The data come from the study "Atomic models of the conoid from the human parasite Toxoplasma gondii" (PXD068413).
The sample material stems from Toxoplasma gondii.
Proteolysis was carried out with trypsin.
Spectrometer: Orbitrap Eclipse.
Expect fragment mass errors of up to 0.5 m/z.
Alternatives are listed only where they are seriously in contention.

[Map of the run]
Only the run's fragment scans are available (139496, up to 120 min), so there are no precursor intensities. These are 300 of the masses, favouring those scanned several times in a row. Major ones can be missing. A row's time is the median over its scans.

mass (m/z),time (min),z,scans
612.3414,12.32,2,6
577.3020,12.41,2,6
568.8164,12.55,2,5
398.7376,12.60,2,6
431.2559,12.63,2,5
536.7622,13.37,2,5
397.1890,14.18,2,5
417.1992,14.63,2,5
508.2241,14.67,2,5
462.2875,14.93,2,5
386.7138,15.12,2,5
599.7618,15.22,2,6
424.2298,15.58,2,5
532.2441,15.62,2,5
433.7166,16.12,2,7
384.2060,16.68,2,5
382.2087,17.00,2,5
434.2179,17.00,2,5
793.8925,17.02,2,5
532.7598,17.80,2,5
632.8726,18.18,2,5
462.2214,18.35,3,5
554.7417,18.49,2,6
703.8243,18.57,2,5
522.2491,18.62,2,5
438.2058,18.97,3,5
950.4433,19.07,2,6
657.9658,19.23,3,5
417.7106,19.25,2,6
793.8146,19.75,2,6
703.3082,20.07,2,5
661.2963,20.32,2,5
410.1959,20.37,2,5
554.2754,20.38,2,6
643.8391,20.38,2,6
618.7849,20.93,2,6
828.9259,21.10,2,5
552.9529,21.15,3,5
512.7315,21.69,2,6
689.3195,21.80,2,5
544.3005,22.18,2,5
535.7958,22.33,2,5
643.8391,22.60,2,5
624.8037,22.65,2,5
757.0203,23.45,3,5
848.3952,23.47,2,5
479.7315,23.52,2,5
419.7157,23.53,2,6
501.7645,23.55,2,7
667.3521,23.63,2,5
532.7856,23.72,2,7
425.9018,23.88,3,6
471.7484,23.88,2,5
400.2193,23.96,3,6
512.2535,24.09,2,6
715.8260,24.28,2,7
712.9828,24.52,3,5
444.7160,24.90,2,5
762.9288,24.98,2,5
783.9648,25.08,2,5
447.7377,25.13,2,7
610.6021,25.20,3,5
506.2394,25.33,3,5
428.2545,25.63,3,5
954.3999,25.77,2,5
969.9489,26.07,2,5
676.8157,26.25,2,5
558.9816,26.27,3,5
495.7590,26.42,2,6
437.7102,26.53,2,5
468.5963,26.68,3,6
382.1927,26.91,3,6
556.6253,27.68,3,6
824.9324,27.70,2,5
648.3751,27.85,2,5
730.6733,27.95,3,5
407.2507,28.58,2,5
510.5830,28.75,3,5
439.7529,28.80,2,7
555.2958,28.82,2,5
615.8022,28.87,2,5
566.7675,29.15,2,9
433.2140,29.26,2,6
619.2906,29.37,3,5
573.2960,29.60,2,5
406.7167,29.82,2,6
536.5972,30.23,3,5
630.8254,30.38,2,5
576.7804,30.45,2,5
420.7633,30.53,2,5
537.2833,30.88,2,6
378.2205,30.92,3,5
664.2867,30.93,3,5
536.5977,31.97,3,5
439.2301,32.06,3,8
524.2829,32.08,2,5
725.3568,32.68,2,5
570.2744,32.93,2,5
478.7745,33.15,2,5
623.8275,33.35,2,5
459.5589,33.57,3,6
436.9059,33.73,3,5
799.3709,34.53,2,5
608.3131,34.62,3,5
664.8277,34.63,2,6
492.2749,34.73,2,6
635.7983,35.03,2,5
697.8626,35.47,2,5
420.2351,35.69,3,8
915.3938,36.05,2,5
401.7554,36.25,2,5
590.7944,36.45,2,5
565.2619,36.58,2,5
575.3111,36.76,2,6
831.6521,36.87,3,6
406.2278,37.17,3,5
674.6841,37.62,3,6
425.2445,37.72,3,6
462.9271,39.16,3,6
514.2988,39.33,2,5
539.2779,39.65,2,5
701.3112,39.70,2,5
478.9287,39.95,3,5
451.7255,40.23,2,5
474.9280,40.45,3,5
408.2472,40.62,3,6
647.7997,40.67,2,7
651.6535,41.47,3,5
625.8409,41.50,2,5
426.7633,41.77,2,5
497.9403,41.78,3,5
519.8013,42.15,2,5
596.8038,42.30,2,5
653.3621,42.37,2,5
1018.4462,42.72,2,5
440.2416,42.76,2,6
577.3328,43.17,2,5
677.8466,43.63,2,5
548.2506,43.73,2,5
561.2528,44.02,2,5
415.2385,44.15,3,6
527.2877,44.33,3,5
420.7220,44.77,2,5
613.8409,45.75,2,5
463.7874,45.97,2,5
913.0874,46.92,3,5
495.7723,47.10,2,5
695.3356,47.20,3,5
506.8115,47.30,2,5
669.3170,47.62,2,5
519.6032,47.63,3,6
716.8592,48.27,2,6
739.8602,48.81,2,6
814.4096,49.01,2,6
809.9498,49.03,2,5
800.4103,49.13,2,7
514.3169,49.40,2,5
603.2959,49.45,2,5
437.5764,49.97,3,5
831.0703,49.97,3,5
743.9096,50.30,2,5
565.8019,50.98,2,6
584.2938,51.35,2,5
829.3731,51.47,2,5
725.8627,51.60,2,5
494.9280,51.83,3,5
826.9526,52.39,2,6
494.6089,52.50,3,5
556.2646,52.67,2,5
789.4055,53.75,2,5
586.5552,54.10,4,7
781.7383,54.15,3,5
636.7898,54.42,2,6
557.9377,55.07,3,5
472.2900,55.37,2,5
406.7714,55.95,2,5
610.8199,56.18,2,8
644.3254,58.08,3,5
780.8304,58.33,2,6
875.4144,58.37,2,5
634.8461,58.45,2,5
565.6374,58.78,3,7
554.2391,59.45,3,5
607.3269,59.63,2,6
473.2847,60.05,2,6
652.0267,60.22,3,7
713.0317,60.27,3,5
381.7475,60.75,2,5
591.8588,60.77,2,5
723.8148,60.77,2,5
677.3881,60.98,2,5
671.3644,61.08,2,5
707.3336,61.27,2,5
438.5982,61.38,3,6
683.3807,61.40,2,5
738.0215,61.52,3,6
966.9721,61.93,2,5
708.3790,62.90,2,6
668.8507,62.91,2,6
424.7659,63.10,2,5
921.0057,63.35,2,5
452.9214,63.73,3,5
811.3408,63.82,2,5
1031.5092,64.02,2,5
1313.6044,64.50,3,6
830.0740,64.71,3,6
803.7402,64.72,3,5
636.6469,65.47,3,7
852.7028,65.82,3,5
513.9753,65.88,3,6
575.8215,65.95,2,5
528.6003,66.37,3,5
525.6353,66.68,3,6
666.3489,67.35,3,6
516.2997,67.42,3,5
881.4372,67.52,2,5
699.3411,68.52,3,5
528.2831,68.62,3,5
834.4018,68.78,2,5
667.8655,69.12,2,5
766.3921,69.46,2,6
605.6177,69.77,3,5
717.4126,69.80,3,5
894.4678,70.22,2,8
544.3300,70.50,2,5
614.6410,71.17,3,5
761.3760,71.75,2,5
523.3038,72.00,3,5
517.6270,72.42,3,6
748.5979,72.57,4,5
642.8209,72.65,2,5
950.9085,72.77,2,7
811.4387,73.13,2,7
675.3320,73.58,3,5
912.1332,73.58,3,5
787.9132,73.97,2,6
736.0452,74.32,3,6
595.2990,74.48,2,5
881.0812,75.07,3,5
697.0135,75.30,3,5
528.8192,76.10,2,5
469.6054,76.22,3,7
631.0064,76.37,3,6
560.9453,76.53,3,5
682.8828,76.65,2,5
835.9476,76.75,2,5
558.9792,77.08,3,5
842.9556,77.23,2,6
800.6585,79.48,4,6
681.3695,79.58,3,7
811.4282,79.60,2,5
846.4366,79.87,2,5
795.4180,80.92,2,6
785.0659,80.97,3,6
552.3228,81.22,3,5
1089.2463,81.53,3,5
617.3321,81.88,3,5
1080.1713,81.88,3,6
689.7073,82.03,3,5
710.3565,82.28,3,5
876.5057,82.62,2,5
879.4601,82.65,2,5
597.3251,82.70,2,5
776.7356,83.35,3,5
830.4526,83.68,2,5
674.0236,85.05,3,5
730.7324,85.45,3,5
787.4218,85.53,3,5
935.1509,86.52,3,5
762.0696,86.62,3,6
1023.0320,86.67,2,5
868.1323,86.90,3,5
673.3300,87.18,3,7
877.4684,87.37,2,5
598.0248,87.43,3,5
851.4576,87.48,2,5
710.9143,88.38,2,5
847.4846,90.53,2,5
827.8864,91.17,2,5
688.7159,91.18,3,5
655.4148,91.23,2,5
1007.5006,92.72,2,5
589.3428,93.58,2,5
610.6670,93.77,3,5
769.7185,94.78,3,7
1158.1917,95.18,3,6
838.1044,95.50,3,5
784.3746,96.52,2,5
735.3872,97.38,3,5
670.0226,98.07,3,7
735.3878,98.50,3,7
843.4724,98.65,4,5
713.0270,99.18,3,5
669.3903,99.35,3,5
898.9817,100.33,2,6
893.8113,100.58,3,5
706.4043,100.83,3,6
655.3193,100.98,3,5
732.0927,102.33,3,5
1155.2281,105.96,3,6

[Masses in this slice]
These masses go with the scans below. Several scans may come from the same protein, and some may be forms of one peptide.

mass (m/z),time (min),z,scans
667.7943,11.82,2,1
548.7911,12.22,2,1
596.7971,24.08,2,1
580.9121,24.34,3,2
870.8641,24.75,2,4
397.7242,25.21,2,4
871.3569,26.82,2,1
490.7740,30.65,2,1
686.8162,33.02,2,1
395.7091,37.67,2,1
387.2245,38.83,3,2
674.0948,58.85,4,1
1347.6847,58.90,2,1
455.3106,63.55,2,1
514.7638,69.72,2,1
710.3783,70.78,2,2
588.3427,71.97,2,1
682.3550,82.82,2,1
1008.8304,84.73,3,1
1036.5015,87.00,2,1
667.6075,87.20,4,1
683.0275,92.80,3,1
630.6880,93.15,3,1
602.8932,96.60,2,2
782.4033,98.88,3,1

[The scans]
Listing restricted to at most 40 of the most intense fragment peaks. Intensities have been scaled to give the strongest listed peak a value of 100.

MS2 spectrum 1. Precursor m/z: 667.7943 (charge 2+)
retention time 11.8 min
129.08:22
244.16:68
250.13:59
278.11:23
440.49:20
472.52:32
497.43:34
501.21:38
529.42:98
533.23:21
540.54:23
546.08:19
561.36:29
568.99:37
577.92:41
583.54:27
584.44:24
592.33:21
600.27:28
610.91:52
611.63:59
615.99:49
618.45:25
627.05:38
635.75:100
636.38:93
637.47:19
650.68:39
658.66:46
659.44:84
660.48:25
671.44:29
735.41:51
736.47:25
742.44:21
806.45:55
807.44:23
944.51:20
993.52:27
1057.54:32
Fragment matches: 244.16 is y2 +PK, 735.41 is y7, 806.45 is y8 +A, 472.52 is y9²⁺ +H, 1057.54 is y11 +GG, 610.91 is y12²⁺ +Y, 278.11 is b2 +NY, 600.27 is b6, 944.51 is b10, 129.08 is y1-H2O, 250.13 is a2, 501.21 is y10²⁺ or a5, 529.42 is y11²⁺ or b5, 658.66 is precursor-H2O²⁺, 736.47 is y7 iso1, 807.44 is y8 iso1
Leading candidate: NYGGHAGASEM[Oxidation]PK
Confidence: confident

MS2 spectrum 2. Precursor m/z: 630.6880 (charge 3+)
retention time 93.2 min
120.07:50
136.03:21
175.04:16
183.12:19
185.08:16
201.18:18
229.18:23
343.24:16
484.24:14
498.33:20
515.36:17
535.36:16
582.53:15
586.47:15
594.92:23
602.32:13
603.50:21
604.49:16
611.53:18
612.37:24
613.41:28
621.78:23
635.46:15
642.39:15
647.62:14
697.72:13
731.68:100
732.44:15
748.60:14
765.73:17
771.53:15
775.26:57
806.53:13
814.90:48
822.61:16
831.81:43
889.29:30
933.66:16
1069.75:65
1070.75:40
Fragment matches: 175.04 is y1 +R, 498.33 is y4 +PLL, 611.53 is y5 +L, 1069.75 is y9, 535.36 is y9²⁺, 647.62 is y11²⁺ +SH, 731.68 is y13²⁺ +PA, 775.26 is y14²⁺ +S, 831.81 is y15²⁺ +L, 889.29 is y16²⁺ +D, 229.18 is b2 +LD, 594.92 is y10-H2O²⁺, 822.61 is y15-H2O²⁺, 201.18 is a2 or y3²⁺, 120.07 is immonium F, 1070.75 is y9 iso1
Leading candidate: LDLSPASHPDFVLPLLR
Confidence: confident

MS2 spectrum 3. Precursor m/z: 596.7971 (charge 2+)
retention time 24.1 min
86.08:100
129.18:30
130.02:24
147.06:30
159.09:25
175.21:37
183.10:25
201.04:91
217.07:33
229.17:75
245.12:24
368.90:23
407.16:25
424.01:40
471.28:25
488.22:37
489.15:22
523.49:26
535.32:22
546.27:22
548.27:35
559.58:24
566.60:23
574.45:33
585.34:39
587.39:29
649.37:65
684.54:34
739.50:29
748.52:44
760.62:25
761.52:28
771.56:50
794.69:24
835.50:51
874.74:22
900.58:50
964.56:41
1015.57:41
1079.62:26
Fragment matches: 147.06 is y1 +K, 407.16 is y3 +M[Oxidation]I, 535.32 is y4 +Q, 649.37 is y5 +N, 748.52 is y6 +V, 835.50 is y7 +S, 964.56 is y8 +E, 1079.62 is y9 +D, 229.17 is b2 +LD, 129.18 is y1-H2O, 201.04 is a2
Leading candidate: LDESVNQM[Oxidation]IK
Confidence: confident

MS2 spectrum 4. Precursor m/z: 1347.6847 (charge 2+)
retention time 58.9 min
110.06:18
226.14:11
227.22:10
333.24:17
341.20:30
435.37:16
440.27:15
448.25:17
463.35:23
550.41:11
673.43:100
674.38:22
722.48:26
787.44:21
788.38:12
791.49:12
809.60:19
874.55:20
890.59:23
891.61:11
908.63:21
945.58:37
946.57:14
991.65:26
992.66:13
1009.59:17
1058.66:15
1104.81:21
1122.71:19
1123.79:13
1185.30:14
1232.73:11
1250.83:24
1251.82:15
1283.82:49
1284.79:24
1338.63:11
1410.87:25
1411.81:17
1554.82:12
Fragment matches: 333.24 is y3 +VSK, 448.25 is y4 +D, 673.43 is y6 +PQ, 787.44 is y7 +N, 874.55 is y8 +S, 945.58 is y9 +A, 1058.66 is y10 +I, 1283.82 is y13 +PGA, 227.22 is b2 +IL, 463.35 is b4 +VH, 550.41 is b5 +S, 722.48 is b7 +GD, 809.60 is b8 +S, 908.63 is b9 +V, 1009.59 is b10 +T, 1122.71 is b11 +I, 1250.83 is b12 +Q, 1410.87 is b13 +C[Carbamidomethyl], 1554.82 is y15-NH3, 791.49 is b8-H2O, 890.59 is b9-H2O, 991.65 is b10-H2O, 1104.81 is b11-H2O, 1232.73 is b12-H2O, 435.37 is a4, 110.06 is immonium H, 674.38 is y6 iso1, 788.38 is y7 iso1, 891.61 is b9-H2O iso1, 946.57 is y9 iso1, 992.66 is b10-H2O iso1, 1123.79 is b11 iso1, 1251.82 is b12 iso1, 1284.79 is y13 iso1, 1411.81 is b13 iso1
Leading candidate: ILVHSGDSVTIQC[Carbamidomethyl]PGAIASNPQDVSK as its M+1 isotope
Confidence: confident

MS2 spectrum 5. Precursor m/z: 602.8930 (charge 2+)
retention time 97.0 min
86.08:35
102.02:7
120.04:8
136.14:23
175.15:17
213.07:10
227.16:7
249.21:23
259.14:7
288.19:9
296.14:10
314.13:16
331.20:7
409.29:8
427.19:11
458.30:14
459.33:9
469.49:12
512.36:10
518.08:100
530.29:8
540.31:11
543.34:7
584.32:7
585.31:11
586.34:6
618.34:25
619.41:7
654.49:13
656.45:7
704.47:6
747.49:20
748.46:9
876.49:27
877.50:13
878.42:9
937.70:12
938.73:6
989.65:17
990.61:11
Fragment matches: 175.15 is y1 +R, 288.19 is y2 +I, 543.34 is y5 +AAL, 656.45 is y6 +L, 937.70 is y9 +PAL, 469.49 is y9²⁺, 518.08 is y10²⁺ +P, 86.08 is immonium L/I, 938.73 is y9 iso1
Leading candidate: GLPPALLAALIR
Confidence: confident

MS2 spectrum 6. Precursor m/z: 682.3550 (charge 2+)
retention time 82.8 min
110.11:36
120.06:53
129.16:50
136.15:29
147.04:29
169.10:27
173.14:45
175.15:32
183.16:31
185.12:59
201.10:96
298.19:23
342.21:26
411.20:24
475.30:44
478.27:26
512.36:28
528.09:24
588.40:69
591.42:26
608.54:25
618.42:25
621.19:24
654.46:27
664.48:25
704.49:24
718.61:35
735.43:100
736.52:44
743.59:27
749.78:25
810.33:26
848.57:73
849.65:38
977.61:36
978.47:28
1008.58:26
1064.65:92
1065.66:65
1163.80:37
Fragment matches: 175.15 is y1 +R, 475.30 is y3 +WN, 588.40 is y4 +L, 735.43 is y5 +F, 848.57 is y6 +L, 977.61 is y7 +E, 1064.65 is y8 +S, 1163.80 is y9 +V, 201.10 is b2 +AE, 183.16 is b2-H2O, 173.14 is a2, 120.06 is immonium F, 736.52 is y5 iso1, 849.65 is y6 iso1, 978.47 is y7 iso1, 1065.66 is y8 iso1
Leading candidate: AEVSELFLWNR
Confidence: confident

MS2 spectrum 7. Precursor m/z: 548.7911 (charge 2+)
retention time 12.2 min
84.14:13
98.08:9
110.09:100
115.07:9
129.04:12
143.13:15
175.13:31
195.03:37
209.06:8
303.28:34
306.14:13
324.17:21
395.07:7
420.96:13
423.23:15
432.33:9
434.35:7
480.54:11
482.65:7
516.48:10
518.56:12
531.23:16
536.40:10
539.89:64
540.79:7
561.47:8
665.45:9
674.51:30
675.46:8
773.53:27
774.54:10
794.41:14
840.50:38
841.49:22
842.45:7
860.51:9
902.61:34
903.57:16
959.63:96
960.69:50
Fragment matches: 175.13 is y1 +R, 303.28 is y2 +K, 432.33 is y3 +E, 561.47 is y4 +E, 674.51 is y5 +L, 773.53 is y6 +V, 902.61 is y7 +E, 959.63 is y8 +G, 480.54 is y8²⁺, 195.03 is b2 +HG, 324.17 is b3 +E, 423.23 is b4 +V, 536.40 is b5 +L, 665.45 is b6 +E, 794.41 is b7 +E, 306.14 is b3-H2O, 539.89 is precursor-H2O²⁺, 675.46 is y5 iso1, 774.54 is y6 iso1, 903.57 is y7 iso1, 960.69 is y8 iso1
Leading candidate: HGEVLEEKR
Confidence: confident

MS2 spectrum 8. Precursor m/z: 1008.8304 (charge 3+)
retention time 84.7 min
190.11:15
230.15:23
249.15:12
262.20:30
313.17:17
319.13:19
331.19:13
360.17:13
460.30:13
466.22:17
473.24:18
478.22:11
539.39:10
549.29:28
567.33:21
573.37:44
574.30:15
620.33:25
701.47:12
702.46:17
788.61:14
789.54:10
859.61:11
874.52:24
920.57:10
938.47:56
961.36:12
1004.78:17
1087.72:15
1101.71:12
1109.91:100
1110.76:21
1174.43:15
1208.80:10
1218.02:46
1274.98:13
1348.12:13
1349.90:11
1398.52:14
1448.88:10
Fragment matches: 262.20 is y2 +SR, 573.37 is y5 +PVD, 701.47 is y6 +K, 788.61 is y7 +S, 859.61 is y8 +A, 1101.71 is y10 +EL, 1448.88 is y13 +FAE, 961.36 is y18²⁺, 1004.78 is y19²⁺ +S, 1109.91 is y21²⁺ +PL, 1174.43 is y22²⁺ +E, 1218.02 is y23²⁺ +S, 1348.12 is y25²⁺ +FI, 1398.52 is y26²⁺ +T, 230.15 is b2 +TQ, 331.19 is b3 +T, 478.22 is b4 +F, 1274.98 is b24²⁺, 360.17 is y3-NH3, 1208.80 is y23-H2O²⁺, 313.17 is b3-H2O, 460.30 is b4-H2O
Leading candidate: TQTFISEPLSATGNEFAEELASKPVDSR
Confidence: confident

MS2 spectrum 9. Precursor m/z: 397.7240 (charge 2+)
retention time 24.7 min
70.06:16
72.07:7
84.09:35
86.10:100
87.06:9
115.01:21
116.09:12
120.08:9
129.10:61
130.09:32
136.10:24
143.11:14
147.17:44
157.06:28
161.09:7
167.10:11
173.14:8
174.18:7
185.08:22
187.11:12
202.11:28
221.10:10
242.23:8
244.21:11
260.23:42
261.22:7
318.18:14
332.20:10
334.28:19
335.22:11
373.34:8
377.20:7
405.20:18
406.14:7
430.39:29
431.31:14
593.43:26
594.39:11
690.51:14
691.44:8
Fragment matches: 147.17 is y1 +K, 260.23 is y2 +L, 373.34 is y3 +I, 430.39 is y4 +G, 593.43 is y5 +Y, 202.11 is b2 +SN, 129.10 is y1-H2O, 242.23 is y2-H2O, 185.08 is b2-NH3, 405.20 is b4-NH3, 86.10 is immonium L/I, 136.10 is immonium Y, 594.39 is y5 iso1
Leading candidate: SNYGILK
Confidence: confident

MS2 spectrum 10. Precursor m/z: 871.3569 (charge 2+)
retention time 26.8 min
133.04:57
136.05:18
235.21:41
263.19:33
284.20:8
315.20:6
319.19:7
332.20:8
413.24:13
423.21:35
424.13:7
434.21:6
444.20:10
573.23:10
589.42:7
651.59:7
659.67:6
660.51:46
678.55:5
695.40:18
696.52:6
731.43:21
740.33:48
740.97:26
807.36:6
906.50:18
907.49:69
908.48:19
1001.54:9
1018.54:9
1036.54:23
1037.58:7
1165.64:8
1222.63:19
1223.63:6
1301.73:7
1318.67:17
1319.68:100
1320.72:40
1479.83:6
Fragment matches: 319.19 is y3 +ATK, 434.21 is y4 +D, 695.40 is y6 +C[Carbamidomethyl]T, 907.49 is y8 +PN[Deamidated], 1036.54 is y9 +E, 1165.64 is y10 +E, 1222.63 is y11 +G, 1319.68 is y12 +P, 660.51 is y12²⁺, 1479.83 is y13 +C[Carbamidomethyl], 740.33 is y13²⁺, 263.19 is b2 +YV, 423.21 is b3 +C[Carbamidomethyl], 1018.54 is y9-H2O, 1301.73 is y12-H2O, 651.59 is y12-H2O²⁺, 731.43 is y13-H2O²⁺, 235.21 is a2, 807.36 is a7, 424.13 is b3 iso1, 696.52 is y6 iso1, 908.48 is y8 iso1, 1037.58 is y9 iso1, 1223.63 is y11 iso1, 1320.72 is y12 iso1
Leading candidate: YVC[Carbamidomethyl]PGEEPN[Deamidated]C[Carbamidomethyl]TDATK
Confidence: probable

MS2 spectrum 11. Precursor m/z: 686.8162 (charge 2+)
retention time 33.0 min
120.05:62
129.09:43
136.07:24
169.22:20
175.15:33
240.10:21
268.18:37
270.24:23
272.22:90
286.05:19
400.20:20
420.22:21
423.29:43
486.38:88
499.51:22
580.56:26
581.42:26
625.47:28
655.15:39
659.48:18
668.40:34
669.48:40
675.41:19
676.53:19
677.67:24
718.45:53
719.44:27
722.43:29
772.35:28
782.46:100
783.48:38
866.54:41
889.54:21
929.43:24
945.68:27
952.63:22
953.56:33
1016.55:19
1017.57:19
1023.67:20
Fragment matches: none made
Leading candidate: no reliable match

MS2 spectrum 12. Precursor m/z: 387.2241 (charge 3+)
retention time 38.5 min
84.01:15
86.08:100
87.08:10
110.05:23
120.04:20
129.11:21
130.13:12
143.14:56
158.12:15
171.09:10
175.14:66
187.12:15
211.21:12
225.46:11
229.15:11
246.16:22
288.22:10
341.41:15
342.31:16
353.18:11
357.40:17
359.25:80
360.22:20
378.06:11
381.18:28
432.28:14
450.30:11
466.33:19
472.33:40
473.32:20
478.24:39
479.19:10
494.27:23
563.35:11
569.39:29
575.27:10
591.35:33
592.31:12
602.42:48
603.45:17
Fragment matches: 175.14 is y1 +R, 246.16 is y2 +A, 359.25 is y3 +L, 472.33 is y4 +L, 569.39 is y5 +P, 381.18 is b4, 494.27 is b5 +I, 591.35 is b6 +P, 158.12 is y1-NH3, 229.15 is y2-NH3, 353.18 is a4, 86.08 is immonium L/I, 110.05 is immonium H, 360.22 is y3 iso1, 592.31 is b6 iso1
Leading candidate: GGEHIPPLLAR
Confidence: confident

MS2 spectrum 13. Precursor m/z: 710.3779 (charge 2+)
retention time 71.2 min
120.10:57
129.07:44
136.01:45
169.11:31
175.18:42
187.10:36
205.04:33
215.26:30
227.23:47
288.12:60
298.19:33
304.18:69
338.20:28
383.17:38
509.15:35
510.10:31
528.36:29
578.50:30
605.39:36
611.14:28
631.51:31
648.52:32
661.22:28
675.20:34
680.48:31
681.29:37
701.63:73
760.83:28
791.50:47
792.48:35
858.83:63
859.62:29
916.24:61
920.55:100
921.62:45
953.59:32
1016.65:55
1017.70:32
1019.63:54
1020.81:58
Fragment matches: 175.18 is y1 +R, 605.39 is y5, 791.50 is y7 +SV, 920.55 is y8 +E, 1019.63 is y9 +V, 187.10 is b2 +GE, 288.12 is b3 +T, 169.11 is b2-H2O, 701.63 is precursor-H2O²⁺, 120.10 is immonium F, 921.62 is y8 iso1
Leading candidate: GETLVESVSPVFR
Confidence: confident

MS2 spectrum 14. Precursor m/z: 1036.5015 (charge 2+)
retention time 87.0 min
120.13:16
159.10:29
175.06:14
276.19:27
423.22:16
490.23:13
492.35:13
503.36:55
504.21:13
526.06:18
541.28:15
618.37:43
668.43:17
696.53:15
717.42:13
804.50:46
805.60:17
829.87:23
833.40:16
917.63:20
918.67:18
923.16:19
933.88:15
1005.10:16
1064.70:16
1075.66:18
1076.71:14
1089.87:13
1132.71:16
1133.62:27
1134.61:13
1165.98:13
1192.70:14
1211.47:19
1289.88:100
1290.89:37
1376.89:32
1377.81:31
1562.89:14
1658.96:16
Fragment matches: none made
Leading candidate: unidentified

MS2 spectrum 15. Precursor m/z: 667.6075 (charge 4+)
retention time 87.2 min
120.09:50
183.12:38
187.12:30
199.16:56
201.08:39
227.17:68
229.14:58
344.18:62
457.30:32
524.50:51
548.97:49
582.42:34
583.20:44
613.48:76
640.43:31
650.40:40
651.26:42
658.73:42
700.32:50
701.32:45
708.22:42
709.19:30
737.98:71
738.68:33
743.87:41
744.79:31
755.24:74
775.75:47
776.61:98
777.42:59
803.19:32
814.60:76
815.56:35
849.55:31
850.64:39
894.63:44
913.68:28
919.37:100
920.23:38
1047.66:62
Fragment matches: 613.48 is y7, 1047.66 is y11, 737.98 is y14²⁺ +QWL, 919.37 is y17²⁺ +PHQ, 775.75 is y21³⁺, 229.14 is b2 +LD, 344.18 is b3 +D, 457.30 is b4 +L, 201.08 is a2, 700.32 is y8 or b6-H2O, 120.09 is immonium F
Leading candidate: LDDLFNLPHQQWLPLHSGAPLGAK
Confidence: probable

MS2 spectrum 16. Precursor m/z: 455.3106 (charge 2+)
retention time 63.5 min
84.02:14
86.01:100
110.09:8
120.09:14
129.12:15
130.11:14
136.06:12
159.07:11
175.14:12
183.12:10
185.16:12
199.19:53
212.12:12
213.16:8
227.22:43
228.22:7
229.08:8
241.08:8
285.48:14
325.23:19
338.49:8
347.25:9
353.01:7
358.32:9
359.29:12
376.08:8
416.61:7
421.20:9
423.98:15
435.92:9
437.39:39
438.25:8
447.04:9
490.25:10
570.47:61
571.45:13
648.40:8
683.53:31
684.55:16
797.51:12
Fragment matches: 359.29 is y3 +LVK, 570.47 is y6 +PGG, 683.53 is y7 +L, 227.22 is b2 +IL, 437.39 is b4 +LP, 129.12 is y1-H2O, 199.19 is a2, 438.25 is b4 iso1, 571.45 is y6 iso1, 684.55 is y7 iso1
Leading candidate: ILLPGGLVK
Confidence: confident

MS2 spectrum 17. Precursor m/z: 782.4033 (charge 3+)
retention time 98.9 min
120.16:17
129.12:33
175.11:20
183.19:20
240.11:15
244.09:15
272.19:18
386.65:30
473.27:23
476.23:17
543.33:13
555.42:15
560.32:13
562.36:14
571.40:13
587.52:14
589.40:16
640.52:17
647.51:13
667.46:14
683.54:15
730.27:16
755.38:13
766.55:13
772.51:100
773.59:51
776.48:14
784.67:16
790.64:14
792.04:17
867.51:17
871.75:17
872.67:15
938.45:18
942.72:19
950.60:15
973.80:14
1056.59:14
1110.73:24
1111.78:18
Fragment matches: 562.36 is y6, 772.51 is y8 +PL, 871.75 is y9 +V, 942.72 is y10 +A, 1110.73 is y12 +PA, 792.04 is y16²⁺, 476.23 is b5, 589.40 is b6 +L, 129.12 is y1-H2O, 272.19 is b3-H2O, 571.40 is b6-H2O, 175.11 is a2, 776.48 is precursor-H2O³⁺, 120.16 is immonium F, 773.59 is y8 iso1, 1111.78 is y12 iso1
Leading candidate: DSSADLSSPLFDPAAVPLASVSAK
Confidence: probable

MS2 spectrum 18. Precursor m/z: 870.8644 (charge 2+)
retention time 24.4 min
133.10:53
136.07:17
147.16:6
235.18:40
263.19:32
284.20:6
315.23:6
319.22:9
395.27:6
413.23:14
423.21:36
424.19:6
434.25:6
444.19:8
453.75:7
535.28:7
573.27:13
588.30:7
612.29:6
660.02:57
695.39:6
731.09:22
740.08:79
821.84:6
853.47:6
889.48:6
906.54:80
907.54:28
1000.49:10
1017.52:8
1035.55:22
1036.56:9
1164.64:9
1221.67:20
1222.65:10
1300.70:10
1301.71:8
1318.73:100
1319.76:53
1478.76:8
Compared with scan 10, the neutral mass is about 0.98 Da lighter. Recurring here: that scan's b2, b3, y3, y4, y6, y12²⁺ and y13²⁺.
Fragment matches: 147.16 is y1 +K, 319.22 is y3 +AT, 434.25 is y4 +D, 535.28 is y5 +T, 695.39 is y6 +C[Carbamidomethyl], 906.54 is y8 +PN, 453.75 is y8²⁺, 1035.55 is y9 +E, 1164.64 is y10 +E, 1221.67 is y11 +G, 1318.73 is y12 +P, 660.02 is y12²⁺, 1478.76 is y13 +C[Carbamidomethyl], 740.08 is y13²⁺, 263.19 is b2 +YV, 423.21 is b3 +C[Carbamidomethyl], 889.48 is y8-NH3, 1017.52 is y9-H2O, 1300.70 is y12-H2O, 731.09 is y13-H2O²⁺, 235.18 is a2, 395.27 is a3, 424.19 is b3 iso1, 907.54 is y8 iso1, 1036.56 is y9 iso1, 1222.65 is y11 iso1, 1301.71 is y12-H2O iso1, 1319.76 is y12 iso1
Leading candidate: YVC[Carbamidomethyl]PGEEPNC[Carbamidomethyl]TDATK
Confidence: confident

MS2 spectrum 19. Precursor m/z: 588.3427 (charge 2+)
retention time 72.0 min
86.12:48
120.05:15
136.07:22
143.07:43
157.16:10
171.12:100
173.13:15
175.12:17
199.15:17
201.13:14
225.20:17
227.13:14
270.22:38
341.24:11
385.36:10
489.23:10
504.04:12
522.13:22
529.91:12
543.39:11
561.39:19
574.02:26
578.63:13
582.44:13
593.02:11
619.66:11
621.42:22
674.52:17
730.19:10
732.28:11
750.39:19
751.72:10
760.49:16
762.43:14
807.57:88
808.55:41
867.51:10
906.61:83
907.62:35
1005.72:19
Fragment matches: 175.12 is y1 +R, 522.13 is y4 +SLF, 621.42 is y5 +V, 750.39 is y6 +E, 807.57 is y7 +G, 906.61 is y8 +V, 1005.72 is y9 +V, 171.12 is b2 +VA, 270.22 is b3 +V, 157.16 is y1-H2O, 143.07 is a2, 341.24 is a4, 86.12 is immonium L/I, 120.05 is immonium F, 808.55 is y7 iso1, 907.62 is y8 iso1
Leading candidate: VAVVGEVSLFR
Confidence: confident

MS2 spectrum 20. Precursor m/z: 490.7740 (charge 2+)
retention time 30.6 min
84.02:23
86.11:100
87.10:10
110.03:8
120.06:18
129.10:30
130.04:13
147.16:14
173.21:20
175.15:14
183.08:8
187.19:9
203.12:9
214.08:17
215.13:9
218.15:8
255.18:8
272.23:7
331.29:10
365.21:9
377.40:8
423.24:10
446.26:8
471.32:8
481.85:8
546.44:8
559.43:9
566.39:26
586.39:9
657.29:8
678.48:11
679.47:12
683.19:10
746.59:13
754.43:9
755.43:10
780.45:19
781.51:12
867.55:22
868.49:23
Fragment matches: 147.16 is y1 +K, 218.15 is y2 +A, 365.21 is y3 +F, 566.39 is y5 +NS, 679.47 is y6 +I, 780.45 is y7 +T, 867.55 is y8 +S, 129.10 is y1-H2O, 183.08 is b2-H2O, 173.21 is a2, 481.85 is precursor-H2O²⁺, 120.06 is immonium F, 781.51 is y7 iso1
Leading candidate: ISTINSFAK
Confidence: confident

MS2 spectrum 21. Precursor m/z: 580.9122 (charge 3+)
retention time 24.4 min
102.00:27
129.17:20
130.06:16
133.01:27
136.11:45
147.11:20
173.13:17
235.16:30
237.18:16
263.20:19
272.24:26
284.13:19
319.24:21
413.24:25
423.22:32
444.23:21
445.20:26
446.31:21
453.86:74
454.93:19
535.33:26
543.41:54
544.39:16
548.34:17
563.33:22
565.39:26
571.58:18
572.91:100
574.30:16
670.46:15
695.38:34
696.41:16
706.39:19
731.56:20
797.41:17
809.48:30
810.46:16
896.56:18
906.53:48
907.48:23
Same neutral mass as scan 18, in a different charge state and at about the same time. Recurring here: scan 18's b2, b3, y1, y3, y5, y6, y8 and y8²⁺.
Fragment matches: 147.11 is y1 +K, 319.24 is y3 +AT, 535.33 is y5 +TD, 695.38 is y6 +C[Carbamidomethyl], 809.48 is y7 +N, 906.53 is y8 +P, 453.86 is y8²⁺, 263.20 is b2 +YV, 423.22 is b3 +C[Carbamidomethyl], 706.39 is b6 +PGE, 129.17 is y1-H2O, 235.16 is a2, 136.11 is immonium Y, 696.41 is y6 iso1, 810.46 is y7 iso1, 907.48 is y8 iso1
Leading candidate: YVC[Carbamidomethyl]PGEEPNC[Carbamidomethyl]TDATK
Confidence: confident

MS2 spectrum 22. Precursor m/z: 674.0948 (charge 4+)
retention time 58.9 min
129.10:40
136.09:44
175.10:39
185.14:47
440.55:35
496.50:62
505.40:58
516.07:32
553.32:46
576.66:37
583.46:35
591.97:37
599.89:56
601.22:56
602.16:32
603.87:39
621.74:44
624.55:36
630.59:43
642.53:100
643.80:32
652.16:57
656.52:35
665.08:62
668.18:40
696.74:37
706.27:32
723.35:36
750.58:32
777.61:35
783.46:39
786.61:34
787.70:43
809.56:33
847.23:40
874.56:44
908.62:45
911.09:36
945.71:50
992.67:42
Fragment matches: 576.66 is y5, 787.70 is y7 +NP, 874.56 is y8 +S, 945.71 is y9 +A, 642.53 is y13²⁺, 786.61 is y15²⁺ +QC[Carbamidomethyl], 809.56 is b8, 908.62 is b9 +V, 505.40 is b10²⁺ +T, 706.27 is b13²⁺ +IQC[Carbamidomethyl]
Leading candidate: ILVHSGDSVTIQC[Carbamidomethyl]PGAIASNPQDVSK
Confidence: probable

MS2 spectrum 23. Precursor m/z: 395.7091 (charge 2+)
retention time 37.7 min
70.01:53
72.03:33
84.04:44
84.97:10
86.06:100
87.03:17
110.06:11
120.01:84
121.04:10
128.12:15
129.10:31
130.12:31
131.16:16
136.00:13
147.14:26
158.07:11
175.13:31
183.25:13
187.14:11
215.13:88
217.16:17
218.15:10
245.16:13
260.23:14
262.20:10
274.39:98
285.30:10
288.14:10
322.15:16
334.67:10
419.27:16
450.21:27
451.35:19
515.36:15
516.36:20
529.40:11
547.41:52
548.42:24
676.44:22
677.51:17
Fragment matches: none made
Leading candidate: no peptide assigned

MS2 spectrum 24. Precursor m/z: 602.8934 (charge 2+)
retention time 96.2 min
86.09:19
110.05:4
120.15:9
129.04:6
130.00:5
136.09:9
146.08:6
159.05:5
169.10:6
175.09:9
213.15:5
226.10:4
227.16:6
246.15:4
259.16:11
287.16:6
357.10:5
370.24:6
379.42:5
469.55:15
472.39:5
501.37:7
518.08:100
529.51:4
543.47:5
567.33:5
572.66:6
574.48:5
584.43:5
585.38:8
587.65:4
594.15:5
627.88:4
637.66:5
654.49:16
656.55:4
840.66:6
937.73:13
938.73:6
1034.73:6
Same precursor as scan 5. Shared peaks include scan 5's y1, y5, y6, y9, y9²⁺ and y10²⁺.
Fragment matches: 175.09 is y1 +R, 472.39 is y4 +ALI, 543.47 is y5 +A, 656.55 is y6 +L, 840.66 is y8 +AL, 937.73 is y9 +P, 469.55 is y9²⁺, 1034.73 is y10 +P, 518.08 is y10²⁺, 574.48 is y11²⁺ +L, 594.15 is precursor-H2O²⁺, 86.09 is immonium L/I, 938.73 is y9 iso1
Leading candidate: GLPPALLAALIR
Confidence: confident

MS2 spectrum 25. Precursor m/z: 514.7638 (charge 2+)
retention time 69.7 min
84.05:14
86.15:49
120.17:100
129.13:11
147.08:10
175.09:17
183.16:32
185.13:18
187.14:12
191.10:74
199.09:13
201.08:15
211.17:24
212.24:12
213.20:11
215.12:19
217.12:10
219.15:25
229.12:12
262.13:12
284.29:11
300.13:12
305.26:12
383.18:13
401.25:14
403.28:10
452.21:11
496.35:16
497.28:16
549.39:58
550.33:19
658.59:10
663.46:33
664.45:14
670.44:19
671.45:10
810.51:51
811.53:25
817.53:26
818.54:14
Fragment matches: 147.08 is y1 +K, 305.26 is y3 +SA, 452.21 is y4 +F, 549.39 is y5 +P, 663.46 is y6 +N, 810.51 is y7 +F, 219.15 is b2 +AF, 129.13 is y1-H2O, 191.10 is a2, 120.17 is immonium F, 550.33 is y5 iso1, 664.45 is y6 iso1
Leading candidate: AFFNPFSAK
Confidence: confident

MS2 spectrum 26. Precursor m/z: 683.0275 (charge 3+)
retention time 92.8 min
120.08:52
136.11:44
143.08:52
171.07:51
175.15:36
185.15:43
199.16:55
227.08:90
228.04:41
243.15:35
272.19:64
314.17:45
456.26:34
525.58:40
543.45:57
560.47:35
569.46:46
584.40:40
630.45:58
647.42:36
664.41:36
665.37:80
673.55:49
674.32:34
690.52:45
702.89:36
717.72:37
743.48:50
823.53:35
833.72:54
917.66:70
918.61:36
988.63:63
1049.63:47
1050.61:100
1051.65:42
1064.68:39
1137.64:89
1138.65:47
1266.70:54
Fragment matches: 175.15 is y1 +R, 456.26 is y4 +ALP, 543.45 is y5 +S, 630.45 is y6 +S, 743.48 is y7 +L, 917.66 is y9 +SS, 988.63 is y10 +A, 272.19 is b3 or y2, 918.61 is y9 iso1
Leading candidate: EAAATASSVASLASSLSSALPR
Confidence: probable

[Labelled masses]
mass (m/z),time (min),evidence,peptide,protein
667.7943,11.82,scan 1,NYGGHAGASEM[Oxidation]PK,Eukaryotic translation initiation factor 3 subunit L (A0A125YVE4)
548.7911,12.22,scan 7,HGEVLEEKR,CPC2
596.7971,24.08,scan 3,LDESVNQM[Oxidation]IK,Eukaryotic translation initiation factor 3 subunit L (A0A125YVE4)
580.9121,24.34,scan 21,YVC[Carbamidomethyl]PGEEPNC[Carbamidomethyl]TDATK,SRS25
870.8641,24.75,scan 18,YVC[Carbamidomethyl]PGEEPNC[Carbamidomethyl]TDATK,SRS25
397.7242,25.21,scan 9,SNYGILK,SRS25
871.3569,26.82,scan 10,YVC[Carbamidomethyl]PGEEPN[Deamidated]C[Carbamidomethyl]TDATK,SRS25
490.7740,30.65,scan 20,ISTINSFAK,Eukaryotic translation initiation factor 3 subunit L (A0A125YVE4)
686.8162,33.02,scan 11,unlabelled,-
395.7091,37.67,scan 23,unlabelled,-
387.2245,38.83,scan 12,GGEHIPPLLAR,CPC2
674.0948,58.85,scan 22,ILVHSGDSVTIQC[Carbamidomethyl]PGAIASNPQDVSK,SRS25
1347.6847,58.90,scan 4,ILVHSGDSVTIQC[Carbamidomethyl]PGAIASNPQDVSK as its M+1 isotope,SRS25
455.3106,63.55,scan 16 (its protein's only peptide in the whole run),ILLPGGLVK,HPRT (rests on one peptide)
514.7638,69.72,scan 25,AFFNPFSAK,DnaJ domain-containing protein (S8GL07)
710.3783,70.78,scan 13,GETLVESVSPVFR,CPC2
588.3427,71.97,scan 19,VAVVGEVSLFR,CPC2
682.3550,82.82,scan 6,AEVSELFLWNR,Uncharacterized protein (S8F073)
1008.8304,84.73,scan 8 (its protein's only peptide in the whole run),TQTFISEPLSATGNEFAEELASKPVDSR,Endoplasmic reticulum-based factor for assembly of V-ATPase (S8EYW6) (rests on one peptide)
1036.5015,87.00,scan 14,unlabelled,-
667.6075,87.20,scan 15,LDDLFNLPHQQWLPLHSGAPLGAK,Uncharacterized protein (S8F073)
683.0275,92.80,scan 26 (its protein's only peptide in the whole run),EAAATASSVASLASSLSSALPR,"Zinc finger, C3HC4 type (RING finger) domain-containing protein (S8G4R3) (rests on one peptide)"
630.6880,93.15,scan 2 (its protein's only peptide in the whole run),LDLSPASHPDFVLPLLR,RAP domain-containing protein (S8EZT5) (rests on one peptide)
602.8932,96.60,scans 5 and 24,GLPPALLAALIR,Uncharacterized protein (S8F073)
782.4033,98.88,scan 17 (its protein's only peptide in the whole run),DSSADLSSPLFDPAAVPLASVSAK,DNA ligase (S8GKM6) (rests on one peptide)

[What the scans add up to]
- Scans 1, 3 and 20: 3 peptides of Eukaryotic translation initiation factor 3 subunit L (TGME49_273460, A0A125YVE4). These scans cover residues 398-407, 478-486 and 620-632 of its 639 residues.
- Scans 4, 9, 10, 18, 21 and 22: 3 peptides of SAG-related sequence SRS25 (SRS25, S8FBZ9). These scans cover residues 44-84 and 108-114 of its 191 residues.
- Scans 5, 6, 15 and 24: 3 peptides of Uncharacterized protein (TGME49_290650, S8F073). These scans cover residues 161-184, 501-511 and 602-613 of its 686 residues.
- Scans 7, 12, 13 and 19: 4 peptides of Dipeptidyl peptidase 1 (CPC2, A0A125YLA1). These scans cover residues 627-648, 665-677 and 742-750 of its 753 residues.